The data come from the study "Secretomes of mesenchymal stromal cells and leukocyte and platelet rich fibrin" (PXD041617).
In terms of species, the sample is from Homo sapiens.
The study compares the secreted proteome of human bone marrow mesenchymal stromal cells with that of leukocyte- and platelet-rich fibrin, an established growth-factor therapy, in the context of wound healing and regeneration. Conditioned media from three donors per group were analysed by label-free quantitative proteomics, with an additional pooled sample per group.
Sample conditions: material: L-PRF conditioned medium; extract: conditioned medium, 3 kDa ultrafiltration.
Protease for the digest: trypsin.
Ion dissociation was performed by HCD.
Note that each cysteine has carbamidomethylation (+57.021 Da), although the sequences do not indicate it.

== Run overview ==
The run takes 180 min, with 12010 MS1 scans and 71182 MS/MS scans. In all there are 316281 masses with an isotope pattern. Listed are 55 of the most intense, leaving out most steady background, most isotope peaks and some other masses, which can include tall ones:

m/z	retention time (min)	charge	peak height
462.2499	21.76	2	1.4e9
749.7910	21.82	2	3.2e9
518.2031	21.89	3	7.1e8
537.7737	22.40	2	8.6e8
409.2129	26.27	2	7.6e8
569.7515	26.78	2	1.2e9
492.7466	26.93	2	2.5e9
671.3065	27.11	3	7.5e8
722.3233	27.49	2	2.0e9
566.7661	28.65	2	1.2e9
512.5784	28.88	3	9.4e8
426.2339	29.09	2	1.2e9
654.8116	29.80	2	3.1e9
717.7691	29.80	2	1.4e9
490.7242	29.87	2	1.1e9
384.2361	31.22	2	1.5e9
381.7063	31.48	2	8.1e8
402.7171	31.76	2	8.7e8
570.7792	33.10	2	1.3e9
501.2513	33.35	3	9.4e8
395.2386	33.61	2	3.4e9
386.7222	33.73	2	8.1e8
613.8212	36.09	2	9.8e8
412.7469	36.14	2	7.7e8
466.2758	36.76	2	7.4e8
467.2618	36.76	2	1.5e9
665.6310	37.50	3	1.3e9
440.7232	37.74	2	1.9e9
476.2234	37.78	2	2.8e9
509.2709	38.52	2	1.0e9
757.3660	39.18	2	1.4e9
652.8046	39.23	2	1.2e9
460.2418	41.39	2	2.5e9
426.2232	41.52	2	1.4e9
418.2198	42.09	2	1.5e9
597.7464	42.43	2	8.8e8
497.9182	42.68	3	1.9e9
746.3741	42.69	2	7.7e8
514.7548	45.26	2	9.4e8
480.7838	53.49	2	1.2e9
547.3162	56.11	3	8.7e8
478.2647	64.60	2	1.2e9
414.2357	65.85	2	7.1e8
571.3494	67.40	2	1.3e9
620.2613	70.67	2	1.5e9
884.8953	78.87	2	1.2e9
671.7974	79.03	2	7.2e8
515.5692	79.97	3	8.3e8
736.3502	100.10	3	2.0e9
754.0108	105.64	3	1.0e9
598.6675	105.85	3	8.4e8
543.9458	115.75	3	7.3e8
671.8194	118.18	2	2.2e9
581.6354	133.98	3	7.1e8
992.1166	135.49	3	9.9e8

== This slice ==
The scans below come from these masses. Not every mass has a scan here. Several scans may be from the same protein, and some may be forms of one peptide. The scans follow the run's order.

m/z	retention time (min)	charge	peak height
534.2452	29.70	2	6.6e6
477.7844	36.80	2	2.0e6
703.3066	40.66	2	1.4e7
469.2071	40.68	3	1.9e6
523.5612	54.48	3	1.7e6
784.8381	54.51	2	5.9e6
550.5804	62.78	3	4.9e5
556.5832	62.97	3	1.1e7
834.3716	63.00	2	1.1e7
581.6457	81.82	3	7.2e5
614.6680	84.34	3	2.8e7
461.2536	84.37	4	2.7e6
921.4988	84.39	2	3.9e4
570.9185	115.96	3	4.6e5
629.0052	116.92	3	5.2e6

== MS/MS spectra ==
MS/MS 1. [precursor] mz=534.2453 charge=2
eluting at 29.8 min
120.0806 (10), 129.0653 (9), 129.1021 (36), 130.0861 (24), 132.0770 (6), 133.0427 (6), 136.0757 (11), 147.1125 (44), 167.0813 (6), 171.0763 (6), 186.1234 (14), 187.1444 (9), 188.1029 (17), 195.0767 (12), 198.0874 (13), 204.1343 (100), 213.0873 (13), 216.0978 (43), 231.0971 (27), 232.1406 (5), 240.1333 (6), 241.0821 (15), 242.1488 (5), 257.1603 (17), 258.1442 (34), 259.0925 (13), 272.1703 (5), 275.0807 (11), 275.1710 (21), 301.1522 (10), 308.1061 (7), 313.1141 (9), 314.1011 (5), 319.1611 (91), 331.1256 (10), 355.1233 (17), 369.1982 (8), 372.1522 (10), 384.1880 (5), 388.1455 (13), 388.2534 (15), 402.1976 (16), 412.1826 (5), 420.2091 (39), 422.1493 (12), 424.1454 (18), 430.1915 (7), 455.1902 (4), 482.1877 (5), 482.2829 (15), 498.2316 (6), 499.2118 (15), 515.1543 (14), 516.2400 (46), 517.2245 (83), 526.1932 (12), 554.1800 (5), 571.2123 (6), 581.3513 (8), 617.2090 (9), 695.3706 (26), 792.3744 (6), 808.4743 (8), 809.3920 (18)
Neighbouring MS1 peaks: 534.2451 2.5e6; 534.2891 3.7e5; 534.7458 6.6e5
Matches:
  EENCFIQK	0.98
Protein: Complement C3 (C3, P01024)
Assignments: 120.08 Imm-F | 129.10 y1-H2O | 130.09 y1-NH3 | 133.04 Imm-C(cam) | 147.11 y1 | 231.10 a2 | 241.08 b2-H2O | 257.16 y2-H2O | 258.14 y2-NH3 | 259.09 b2 | 275.17 y2 | 355.12 b3-H2O | 388.25 y3 | 422.15 NCF internal | 515.15 b4-H2O | 792.37 y6-NH3 | 809.39 y6

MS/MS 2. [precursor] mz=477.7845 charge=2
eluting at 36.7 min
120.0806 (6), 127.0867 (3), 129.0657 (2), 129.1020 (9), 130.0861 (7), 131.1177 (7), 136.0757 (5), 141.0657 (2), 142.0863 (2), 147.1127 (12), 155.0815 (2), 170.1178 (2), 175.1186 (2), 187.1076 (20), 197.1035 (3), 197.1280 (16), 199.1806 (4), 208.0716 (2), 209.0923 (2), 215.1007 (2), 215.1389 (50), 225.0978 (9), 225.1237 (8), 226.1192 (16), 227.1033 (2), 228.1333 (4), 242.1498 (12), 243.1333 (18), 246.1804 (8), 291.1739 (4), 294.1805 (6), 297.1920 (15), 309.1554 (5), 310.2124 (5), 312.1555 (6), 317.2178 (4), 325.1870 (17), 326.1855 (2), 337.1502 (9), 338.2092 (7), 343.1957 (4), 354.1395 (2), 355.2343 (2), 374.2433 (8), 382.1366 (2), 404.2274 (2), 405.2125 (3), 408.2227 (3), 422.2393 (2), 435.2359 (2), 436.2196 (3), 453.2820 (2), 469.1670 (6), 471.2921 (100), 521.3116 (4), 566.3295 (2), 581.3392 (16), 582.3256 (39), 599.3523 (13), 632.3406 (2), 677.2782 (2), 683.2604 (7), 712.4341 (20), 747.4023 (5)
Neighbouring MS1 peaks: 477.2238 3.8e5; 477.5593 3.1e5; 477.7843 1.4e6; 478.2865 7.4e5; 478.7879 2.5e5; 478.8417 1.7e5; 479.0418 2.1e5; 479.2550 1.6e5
Matches:
  ELIQPGAVK	0.99
Protein: Complement C3 (C3, P01024)
Assignments: 127.09 PG-CO internal | 129.07 GA internal | 129.10 y1-H2O | 130.09 y1-NH3 | 147.11 y1 | 155.08 PG internal | 215.14 a2 | 225.12 b2-H2O | 226.12 QP internal | 228.13 GAV internal | 242.15 IQ internal | 243.13 b2 | 246.18 y2 | 317.22 y3 | 325.19 PGAV internal | 338.21 b3-H2O | 355.23 LIQ internal | 374.24 y4 | 471.29 y5 | 582.33 y6-NH3 | 599.35 y6 | 712.43 y7

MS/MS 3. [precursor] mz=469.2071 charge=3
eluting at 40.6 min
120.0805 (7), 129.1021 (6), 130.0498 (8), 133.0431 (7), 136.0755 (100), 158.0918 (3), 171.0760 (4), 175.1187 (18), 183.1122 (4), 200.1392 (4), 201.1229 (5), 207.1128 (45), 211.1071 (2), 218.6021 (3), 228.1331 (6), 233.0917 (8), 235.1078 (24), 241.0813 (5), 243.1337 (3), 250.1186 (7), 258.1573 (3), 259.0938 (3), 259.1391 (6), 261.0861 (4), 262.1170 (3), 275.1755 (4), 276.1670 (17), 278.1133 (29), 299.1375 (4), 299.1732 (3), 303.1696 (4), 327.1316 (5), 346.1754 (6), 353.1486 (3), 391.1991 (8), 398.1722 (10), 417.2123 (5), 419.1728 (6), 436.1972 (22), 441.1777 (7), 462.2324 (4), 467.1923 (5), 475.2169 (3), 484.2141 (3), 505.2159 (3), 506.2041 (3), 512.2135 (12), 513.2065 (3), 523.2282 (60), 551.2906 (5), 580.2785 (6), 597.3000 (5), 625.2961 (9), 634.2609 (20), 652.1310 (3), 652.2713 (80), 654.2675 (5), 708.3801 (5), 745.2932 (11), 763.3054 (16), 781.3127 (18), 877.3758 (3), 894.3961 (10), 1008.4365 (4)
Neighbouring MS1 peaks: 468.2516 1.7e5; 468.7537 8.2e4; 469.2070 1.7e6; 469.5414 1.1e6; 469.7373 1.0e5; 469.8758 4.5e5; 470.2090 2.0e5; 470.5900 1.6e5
Matches:
  AYYNLEESCTR	0.99
Protein: Complement C3 (C3, P01024)
Assignments: 133.04 Imm-C(cam) | 136.08 Imm-Y | 158.09 y1-NH3 | 175.12 y1 | 200.14 NL-CO internal | 207.11 a2 | 218.60 y3^2 | 228.13 NL internal | 235.11 b2 | 241.08 EE-H2O internal | 243.13 LE internal | 250.12 YN-CO internal | 258.16 y2-H2O | 259.09 EE internal | 259.14 y2-NH3 | 262.12 y4^2 | 276.17 y2 | 278.11 YN internal | 299.14 YY-CO internal | 327.13 YY internal | 391.20 YNL internal | 398.17 b3 | 419.17 y3-NH3 | 436.20 y3 | 441.18 YYN internal | 505.22 y4-H2O | 506.20 y4-NH3 | 512.21 b4 | 523.23 y4 | 597.30 a5 | 625.30 b5 | 634.26 y5-H2O | 652.27 y5 | 763.31 y6-H2O | 781.31 y6 | 877.38 y7-NH3 | 894.40 y7 | 1008.44 y8

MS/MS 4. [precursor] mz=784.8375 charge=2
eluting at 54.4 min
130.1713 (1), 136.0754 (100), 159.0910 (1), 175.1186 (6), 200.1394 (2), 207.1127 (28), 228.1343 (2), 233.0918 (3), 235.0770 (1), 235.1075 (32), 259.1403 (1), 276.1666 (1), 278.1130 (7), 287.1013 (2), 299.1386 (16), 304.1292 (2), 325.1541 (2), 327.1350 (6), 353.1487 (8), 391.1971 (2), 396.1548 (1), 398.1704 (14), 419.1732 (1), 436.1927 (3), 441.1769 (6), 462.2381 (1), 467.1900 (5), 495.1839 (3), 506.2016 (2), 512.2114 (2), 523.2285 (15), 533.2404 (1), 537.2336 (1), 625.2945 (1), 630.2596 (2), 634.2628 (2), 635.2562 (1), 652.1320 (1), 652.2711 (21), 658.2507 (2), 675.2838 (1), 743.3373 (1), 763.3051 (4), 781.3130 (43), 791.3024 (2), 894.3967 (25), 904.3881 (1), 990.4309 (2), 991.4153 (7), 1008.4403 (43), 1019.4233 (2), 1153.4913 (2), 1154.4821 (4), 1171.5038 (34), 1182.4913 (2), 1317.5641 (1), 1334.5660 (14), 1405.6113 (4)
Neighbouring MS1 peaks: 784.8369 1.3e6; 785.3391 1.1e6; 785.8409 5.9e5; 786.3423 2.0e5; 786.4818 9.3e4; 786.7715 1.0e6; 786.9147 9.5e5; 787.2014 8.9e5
Compared with scan 3, this peptide measures about 163.06 Da heavier. Recurring here: that scan's y1, y2, y3, y4, y5, y6, y7 and y8. Shifted by that mass: that scan's b2 to 398.17 (b3 here).
Matches:
  YAYYNLEESCTR	0.99
Protein: Complement C3 (C3, P01024)
Assignments: 136.08 Imm-Y | 175.12 y1 | 200.14 NL-CO internal | 207.11 a2 | 228.13 NL internal | 235.11 b2 | 259.14 y2-NH3 | 276.17 y2 | 278.11 YN internal | 299.14 YY-CO internal | 327.14 YY internal | 391.20 YNL internal | 398.17 b3 | 419.17 y3-NH3 | 436.19 y3 | 441.18 YYN internal | 506.20 y4-NH3 | 512.21 AYYN internal | 523.23 y4 | 634.26 y5-H2O | 652.27 y5 | 658.25 b5-NH3 | 763.31 y6-H2O | 781.31 y6 | 894.40 y7 | 990.43 y8-H2O | 991.42 y8-NH3 | 1008.44 y8 | 1153.49 y9-H2O | 1154.48 y9-NH3 | 1171.50 y9 | 1334.57 y10 | 1405.61 y11

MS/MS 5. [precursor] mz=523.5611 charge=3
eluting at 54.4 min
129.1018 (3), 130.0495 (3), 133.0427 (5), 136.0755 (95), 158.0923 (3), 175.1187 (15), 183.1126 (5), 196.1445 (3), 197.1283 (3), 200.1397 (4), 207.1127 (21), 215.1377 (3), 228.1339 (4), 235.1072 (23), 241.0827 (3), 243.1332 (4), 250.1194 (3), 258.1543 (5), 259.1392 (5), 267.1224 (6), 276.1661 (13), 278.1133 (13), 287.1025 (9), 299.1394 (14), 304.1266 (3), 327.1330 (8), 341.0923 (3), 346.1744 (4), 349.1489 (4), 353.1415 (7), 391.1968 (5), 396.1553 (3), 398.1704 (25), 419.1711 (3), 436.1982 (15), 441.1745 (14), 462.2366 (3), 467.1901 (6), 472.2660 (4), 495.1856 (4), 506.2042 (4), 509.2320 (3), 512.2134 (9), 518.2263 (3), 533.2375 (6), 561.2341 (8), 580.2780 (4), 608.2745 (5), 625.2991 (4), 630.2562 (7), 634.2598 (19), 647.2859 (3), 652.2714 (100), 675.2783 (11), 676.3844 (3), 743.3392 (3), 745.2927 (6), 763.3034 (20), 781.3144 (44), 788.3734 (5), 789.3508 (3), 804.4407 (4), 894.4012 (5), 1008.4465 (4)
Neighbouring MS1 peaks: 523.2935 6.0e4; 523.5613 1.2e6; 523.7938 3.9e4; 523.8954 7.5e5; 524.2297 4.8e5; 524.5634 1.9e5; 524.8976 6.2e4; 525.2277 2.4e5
The same neutral mass as scan 4, at another charge and at about the same time. Recurring here: that scan's b3, y1, y2, y3, y5, y6, y7 and y8.
Matches:
  YAYYNLEESCTR	0.99
Protein: Complement C3 (C3, P01024)
Assignments: 133.04 Imm-C(cam) | 136.08 Imm-Y | 158.09 y1-NH3 | 175.12 y1 | 200.14 NL-CO internal | 207.11 a2 | 215.14 LE-CO internal | 228.13 NL internal | 235.11 b2 | 243.13 LE internal | 250.12 YN-CO internal | 258.15 y2-H2O | 259.14 y2-NH3 | 276.17 y2 | 278.11 YN internal | 299.14 YY-CO internal | 327.13 YY internal | 391.20 YNL internal | 398.17 b3 | 419.17 y3-NH3 | 436.20 y3 | 441.17 YYN internal | 506.20 y4-NH3 | 512.21 AYYN internal | 533.24 a4 | 561.23 b4 | 634.26 y5-H2O | 647.29 a5 | 652.27 y5 | 675.28 b5 | 763.30 y6-H2O | 781.31 y6 | 894.40 y7 | 1008.45 y8

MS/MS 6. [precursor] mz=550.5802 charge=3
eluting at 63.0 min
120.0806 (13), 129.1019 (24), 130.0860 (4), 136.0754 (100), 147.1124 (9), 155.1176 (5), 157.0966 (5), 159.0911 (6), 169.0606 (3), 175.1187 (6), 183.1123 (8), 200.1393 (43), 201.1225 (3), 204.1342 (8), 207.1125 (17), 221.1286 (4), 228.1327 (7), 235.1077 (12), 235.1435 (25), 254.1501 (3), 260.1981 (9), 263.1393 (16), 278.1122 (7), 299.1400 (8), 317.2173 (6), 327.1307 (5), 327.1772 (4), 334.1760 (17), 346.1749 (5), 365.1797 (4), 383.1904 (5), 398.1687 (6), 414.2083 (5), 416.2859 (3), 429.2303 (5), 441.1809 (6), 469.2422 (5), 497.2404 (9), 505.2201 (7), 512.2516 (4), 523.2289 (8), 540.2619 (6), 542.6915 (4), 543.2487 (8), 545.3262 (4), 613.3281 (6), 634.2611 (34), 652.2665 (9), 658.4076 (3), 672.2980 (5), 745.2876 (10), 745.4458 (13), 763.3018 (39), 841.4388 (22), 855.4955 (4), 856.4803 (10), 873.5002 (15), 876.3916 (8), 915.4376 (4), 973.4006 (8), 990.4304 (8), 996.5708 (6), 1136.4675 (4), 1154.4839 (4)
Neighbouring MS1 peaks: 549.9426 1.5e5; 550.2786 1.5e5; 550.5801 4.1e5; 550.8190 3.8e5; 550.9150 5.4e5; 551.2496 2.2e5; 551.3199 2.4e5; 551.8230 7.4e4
Matches:
  VYAYYNLE[Dehydrated]ESCTR	0.45
  VYAYYNLEE[Dehydrated]SCTR	0.20
  VYAYYNLEESCT[Dehydrated]R	0.15
  VYAYYNLEES[Dehydrated]CTR	0.10
Protein: Complement C3 (C3, P01024)
Assignments for the leading candidate: 136.08 Imm-Y | 175.12 y1 | 200.14 NL-CO internal | 207.11 YA-CO internal | 228.13 NL internal | 235.11 YA internal | 235.14 a2 | 263.14 b2 | 278.11 YN internal | 334.18 b3 | 398.17 YAY internal | 469.24 a4 | 497.24 b4 | 505.22 y4-H2O | 523.23 y4 | 634.26 y5-H2O | 652.27 y5 | 745.29 y6-H2O | 763.30 y6 | 876.39 y7 | 973.40 y8-NH3 | 990.43 y8 | 1136.47 y9-NH3

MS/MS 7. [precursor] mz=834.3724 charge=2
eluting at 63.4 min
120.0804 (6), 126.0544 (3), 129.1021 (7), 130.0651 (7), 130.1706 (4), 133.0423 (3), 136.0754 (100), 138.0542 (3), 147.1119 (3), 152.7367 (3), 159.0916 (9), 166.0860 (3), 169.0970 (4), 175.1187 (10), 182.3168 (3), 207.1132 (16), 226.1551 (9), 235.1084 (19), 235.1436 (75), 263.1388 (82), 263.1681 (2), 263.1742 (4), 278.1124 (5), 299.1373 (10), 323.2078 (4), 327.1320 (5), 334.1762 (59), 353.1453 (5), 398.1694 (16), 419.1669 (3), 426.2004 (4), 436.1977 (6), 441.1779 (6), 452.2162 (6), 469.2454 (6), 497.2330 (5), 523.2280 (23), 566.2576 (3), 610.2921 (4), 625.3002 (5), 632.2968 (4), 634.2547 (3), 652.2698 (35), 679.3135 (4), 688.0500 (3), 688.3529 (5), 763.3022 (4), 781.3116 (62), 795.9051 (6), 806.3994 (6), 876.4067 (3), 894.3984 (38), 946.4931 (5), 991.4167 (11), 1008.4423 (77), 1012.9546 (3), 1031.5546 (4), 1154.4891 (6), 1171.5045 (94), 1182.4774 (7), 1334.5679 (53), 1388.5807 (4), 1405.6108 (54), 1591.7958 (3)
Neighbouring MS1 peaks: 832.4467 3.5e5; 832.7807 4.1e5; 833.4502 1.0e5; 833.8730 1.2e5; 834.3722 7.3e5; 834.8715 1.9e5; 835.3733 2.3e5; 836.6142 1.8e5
Relative to scan 5, the neutral mass is about 99.07 Da heavier. Recurring here: scan 5's y1, y3, y5, y6, y7 and y8. Shifted by that mass: that scan's b2 to 334.18 (b3 here).
Matches:
  VYAYYNLEESCTR	0.99
Protein: Complement C3 (C3, P01024)
Assignments: 133.04 Imm-C(cam) | 136.08 Imm-Y | 175.12 y1 | 207.11 YA-CO internal | 235.11 YA internal | 235.14 a2 | 263.14 b2 | 278.11 YN internal | 299.14 YY-CO internal | 327.13 YY internal | 334.18 b3 | 398.17 YAY internal | 419.17 y3-NH3 | 436.20 y3 | 441.18 YYN internal | 523.23 y4 | 634.25 y5-H2O | 652.27 y5 | 763.30 y6-H2O | 781.31 y6 | 894.40 y7 | 991.42 y8-NH3 | 1008.44 y8 | 1171.50 y9 | 1334.57 y10 | 1388.58 y11-NH3 | 1405.61 y11

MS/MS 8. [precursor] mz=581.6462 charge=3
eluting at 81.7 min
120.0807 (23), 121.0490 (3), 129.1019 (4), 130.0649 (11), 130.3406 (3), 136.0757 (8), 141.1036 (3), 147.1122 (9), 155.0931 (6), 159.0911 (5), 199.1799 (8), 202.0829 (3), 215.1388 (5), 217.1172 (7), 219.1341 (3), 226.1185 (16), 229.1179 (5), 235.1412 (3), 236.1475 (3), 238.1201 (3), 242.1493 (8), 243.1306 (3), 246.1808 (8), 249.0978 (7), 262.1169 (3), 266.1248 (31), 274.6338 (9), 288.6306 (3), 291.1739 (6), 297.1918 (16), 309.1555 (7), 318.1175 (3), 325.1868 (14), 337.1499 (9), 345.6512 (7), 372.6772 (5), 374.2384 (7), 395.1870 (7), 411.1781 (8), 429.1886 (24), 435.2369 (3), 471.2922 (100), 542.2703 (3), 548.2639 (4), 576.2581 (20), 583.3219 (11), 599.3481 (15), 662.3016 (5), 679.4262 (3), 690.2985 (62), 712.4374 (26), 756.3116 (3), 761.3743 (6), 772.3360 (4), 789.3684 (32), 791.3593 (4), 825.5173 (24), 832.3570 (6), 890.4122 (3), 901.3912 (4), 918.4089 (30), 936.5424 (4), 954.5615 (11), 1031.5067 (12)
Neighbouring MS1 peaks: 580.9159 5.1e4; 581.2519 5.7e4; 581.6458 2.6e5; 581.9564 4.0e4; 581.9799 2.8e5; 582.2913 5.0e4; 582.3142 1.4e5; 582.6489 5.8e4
Compared with scan 2, the neutral mass is about 788.36 Da heavier. Shared peaks include scan 2's y1, y2, y4, y5, y6 and y7. Shifted by that mass: that scan's b2 to 1031.51 (b8 here).
Matches:
  HQYFNVELIQPGAVK	0.99
Protein: Complement C3 (C3, P01024)
Assignments: 120.08 Imm-F | 129.10 y1-H2O | 136.08 Imm-Y | 147.11 y1 | 226.12 QP internal | 229.12 VE internal | 236.15 y5^2 | 242.15 IQ internal | 246.18 y2 | 249.10 b2-NH3 | 262.12 FN internal | 266.12 b2 | 288.63 b4^2 | 325.19 PGAV internal | 345.65 b5^2 | 374.24 y4 | 395.19 b6^2 | 411.18 b3-H2O | 429.19 b3 | 471.29 y5 | 548.26 a4 | 576.26 b4 | 599.35 y6 | 662.30 a5 | 690.30 b5 | 712.44 y7 | 761.37 a6 | 772.34 b6-NH3 | 789.37 b6 | 825.52 y8 | 890.41 a7 | 901.39 b7-NH3 | 918.41 b7 | 936.54 y9-H2O | 954.56 y9 | 1031.51 b8

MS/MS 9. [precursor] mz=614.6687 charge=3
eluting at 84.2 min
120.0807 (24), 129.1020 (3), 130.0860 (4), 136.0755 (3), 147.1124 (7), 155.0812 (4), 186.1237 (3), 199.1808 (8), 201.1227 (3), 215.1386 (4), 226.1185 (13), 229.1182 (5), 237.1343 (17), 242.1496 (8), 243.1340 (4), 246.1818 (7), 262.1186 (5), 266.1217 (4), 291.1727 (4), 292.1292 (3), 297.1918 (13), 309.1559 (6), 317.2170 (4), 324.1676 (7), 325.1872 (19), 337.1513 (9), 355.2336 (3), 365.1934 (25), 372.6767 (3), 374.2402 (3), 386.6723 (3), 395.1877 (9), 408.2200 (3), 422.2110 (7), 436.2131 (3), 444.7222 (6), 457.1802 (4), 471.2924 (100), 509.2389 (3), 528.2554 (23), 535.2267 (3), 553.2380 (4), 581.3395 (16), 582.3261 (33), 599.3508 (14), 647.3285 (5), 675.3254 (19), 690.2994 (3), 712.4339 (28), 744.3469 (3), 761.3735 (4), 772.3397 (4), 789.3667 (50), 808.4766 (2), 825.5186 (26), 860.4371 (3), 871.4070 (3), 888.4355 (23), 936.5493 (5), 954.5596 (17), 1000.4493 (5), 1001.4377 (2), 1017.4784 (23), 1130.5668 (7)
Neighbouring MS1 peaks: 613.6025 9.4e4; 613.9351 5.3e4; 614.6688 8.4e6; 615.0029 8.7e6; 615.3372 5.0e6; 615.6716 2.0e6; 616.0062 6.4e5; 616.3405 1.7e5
Relative to scan 8, the neutral mass is about 99.07 Da heavier. Recurring here: that scan's y1, y2, y4, y5, y6, y7, y8 and y9. Shifted by that mass, divided by the ion's charge: that scan's b2 to 365.19 (b3 here), b3 to 528.26 (b4 here), b4 to 675.33 (b5 here), b5 to 789.37 (b6 here), b5^2 to 395.19 (b6^2 here).
Matches:
  VHQYFNVELIQPGAVK	0.99
Protein: Complement C3 (C3, P01024)
Assignments: 120.08 Imm-F | 129.10 y1-H2O | 130.09 y1-NH3 | 136.08 Imm-Y | 147.11 y1 | 155.08 PG internal | 201.12 VE-CO internal | 215.14 EL-CO internal | 226.12 QP internal | 229.12 VE internal | 237.13 b2 | 242.15 IQ internal | 243.13 EL internal | 246.18 y2 | 262.12 FN internal | 292.13 QY internal | 317.22 y3 | 325.19 PGAV internal | 355.23 LIQ internal | 365.19 b3 | 374.24 y4 | 386.67 b6-NH3^2 | 395.19 b6^2 | 436.21 b7-NH3^2 | 444.72 b7^2 | 471.29 y5 | 509.24 b8^2 | 528.26 b4 | 553.24 QYFN internal | 582.33 y6-NH3 | 599.35 y6 | 647.33 a5 | 675.33 b5 | 712.43 y7 | 761.37 a6 | 772.34 b6-NH3 | 789.37 b6 | 825.52 y8 | 860.44 a7 | 871.41 b7-NH3 | 888.44 b7 | 936.55 y9-H2O | 954.56 y9 | 1000.45 b8-NH3 | 1017.48 b8 | 1130.57 b9

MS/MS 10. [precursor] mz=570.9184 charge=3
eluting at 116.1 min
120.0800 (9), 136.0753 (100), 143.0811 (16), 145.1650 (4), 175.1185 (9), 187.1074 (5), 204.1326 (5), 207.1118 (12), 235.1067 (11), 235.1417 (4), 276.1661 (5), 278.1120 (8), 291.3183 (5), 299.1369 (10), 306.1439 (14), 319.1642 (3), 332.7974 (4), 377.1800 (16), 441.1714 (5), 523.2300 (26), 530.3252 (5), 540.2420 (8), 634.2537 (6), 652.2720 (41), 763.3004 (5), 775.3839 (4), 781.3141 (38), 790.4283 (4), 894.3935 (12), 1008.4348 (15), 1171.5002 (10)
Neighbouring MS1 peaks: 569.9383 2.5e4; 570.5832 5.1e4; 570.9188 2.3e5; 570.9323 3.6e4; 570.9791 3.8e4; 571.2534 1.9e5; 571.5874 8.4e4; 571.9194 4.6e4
Against scan 7, this peptide measures about 43.00 Da heavier. Recurring here: that scan's y1, y4, y5, y6, y7, y8 and y9. Shifted by that mass: that scan's b2 to 306.14, b3 to 377.18.
Matches:
  [Carbamyl]-VYAYYNLEESCTR	0.85
Protein: Complement C3 (C3, P01024)
Assignments: 136.08 Imm-Y | 143.08 b1 | 175.12 y1 | 207.11 YA-CO internal | 235.11 YA internal | 276.17 y2 | 278.11 YN internal | 306.14 b2 | 377.18 b3 | 523.23 y4 | 540.24 b4 | 634.25 y5-H2O | 652.27 y5 | 763.30 y6-H2O | 781.31 y6 | 894.39 y7 | 1008.43 y8 | 1171.50 y9

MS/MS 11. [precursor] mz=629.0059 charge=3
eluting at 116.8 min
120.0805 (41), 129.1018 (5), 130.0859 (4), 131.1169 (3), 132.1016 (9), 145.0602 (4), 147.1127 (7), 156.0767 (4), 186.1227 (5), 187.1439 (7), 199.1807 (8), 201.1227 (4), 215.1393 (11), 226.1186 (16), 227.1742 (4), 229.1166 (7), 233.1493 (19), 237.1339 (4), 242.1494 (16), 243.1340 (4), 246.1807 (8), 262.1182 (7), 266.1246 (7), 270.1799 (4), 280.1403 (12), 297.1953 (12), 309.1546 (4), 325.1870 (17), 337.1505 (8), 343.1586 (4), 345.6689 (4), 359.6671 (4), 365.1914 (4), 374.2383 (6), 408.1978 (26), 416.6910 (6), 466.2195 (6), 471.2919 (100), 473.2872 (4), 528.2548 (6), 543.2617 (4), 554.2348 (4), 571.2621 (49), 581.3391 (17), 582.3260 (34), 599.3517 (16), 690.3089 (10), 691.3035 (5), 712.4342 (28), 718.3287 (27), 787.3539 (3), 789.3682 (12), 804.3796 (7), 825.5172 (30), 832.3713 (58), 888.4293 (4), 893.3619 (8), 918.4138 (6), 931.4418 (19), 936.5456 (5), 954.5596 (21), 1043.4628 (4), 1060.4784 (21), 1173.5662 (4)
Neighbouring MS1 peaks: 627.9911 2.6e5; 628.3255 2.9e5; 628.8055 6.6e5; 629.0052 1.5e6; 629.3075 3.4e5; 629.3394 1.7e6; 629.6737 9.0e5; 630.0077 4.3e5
Against scan 9, this peptide measures about 43.01 Da heavier. Shared peaks include that scan's y1, y2, y4, y5, y6, y7, y8 and y9. Shifted by that mass: that scan's b2 to 280.14, b3 to 408.20, b4 to 571.26, b5 to 718.33, b6 to 832.37.
Matches:
  [Carbamyl]-VHQYFNVELIQPGAVK	0.85
Protein: Complement C3 (C3, P01024)
Assignments: 120.08 Imm-F | 129.10 y1-H2O | 130.09 y1-NH3 | 147.11 y1 | 199.18 LI-CO internal | 201.12 VE-CO internal | 215.14 EL-CO internal | 226.12 QP internal | 227.17 LI internal | 229.12 VE internal | 242.15 IQ internal | 243.13 EL internal | 246.18 y2 | 262.12 FN internal | 266.12 HQ internal | 280.14 b2 | 325.19 PGAV internal | 343.16 NVE internal | 359.67 b5^2 | 374.24 y4 | 408.20 b3 | 416.69 b6^2 | 466.22 b7^2 | 471.29 y5 | 554.23 b4-NH3 | 571.26 b4 | 582.33 y6-NH3 | 599.35 y6 | 712.43 y7 | 718.33 b5 | 804.38 a6 | 825.52 y8 | 832.37 b6 | 931.44 b7 | 936.55 y9-H2O | 954.56 y9 | 1043.46 b8-NH3 | 1060.48 b8 | 1173.57 b9

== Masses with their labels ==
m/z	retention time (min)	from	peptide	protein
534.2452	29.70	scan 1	EENCFIQK	C3
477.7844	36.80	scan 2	ELIQPGAVK	C3
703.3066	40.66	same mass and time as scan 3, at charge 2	AYYNLEESCTR	C3
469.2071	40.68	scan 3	AYYNLEESCTR	C3
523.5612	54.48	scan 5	YAYYNLEESCTR	C3
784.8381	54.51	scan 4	YAYYNLEESCTR	C3
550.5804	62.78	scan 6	VYAYYNLE[Dehydrated]ESCTR (site uncertain)	C3
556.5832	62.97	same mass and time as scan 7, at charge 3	VYAYYNLEESCTR	C3
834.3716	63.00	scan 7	VYAYYNLEESCTR	C3
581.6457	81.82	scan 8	HQYFNVELIQPGAVK	C3
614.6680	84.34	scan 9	VHQYFNVELIQPGAVK	C3
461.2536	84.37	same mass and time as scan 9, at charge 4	VHQYFNVELIQPGAVK	C3
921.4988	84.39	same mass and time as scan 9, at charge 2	VHQYFNVELIQPGAVK	C3
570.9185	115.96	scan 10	[Carbamyl]-VYAYYNLEESCTR	C3
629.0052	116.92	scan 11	[Carbamyl]-VHQYFNVELIQPGAVK	C3

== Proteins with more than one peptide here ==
- Scans 1, 2, 3, 4, 5, 6, 7, 8, 9, 10 and 11: 7 peptides of Complement C3 (C3, P01024). These scans cover residues 1463-1491 and 1515-1522 of its 1663 residues.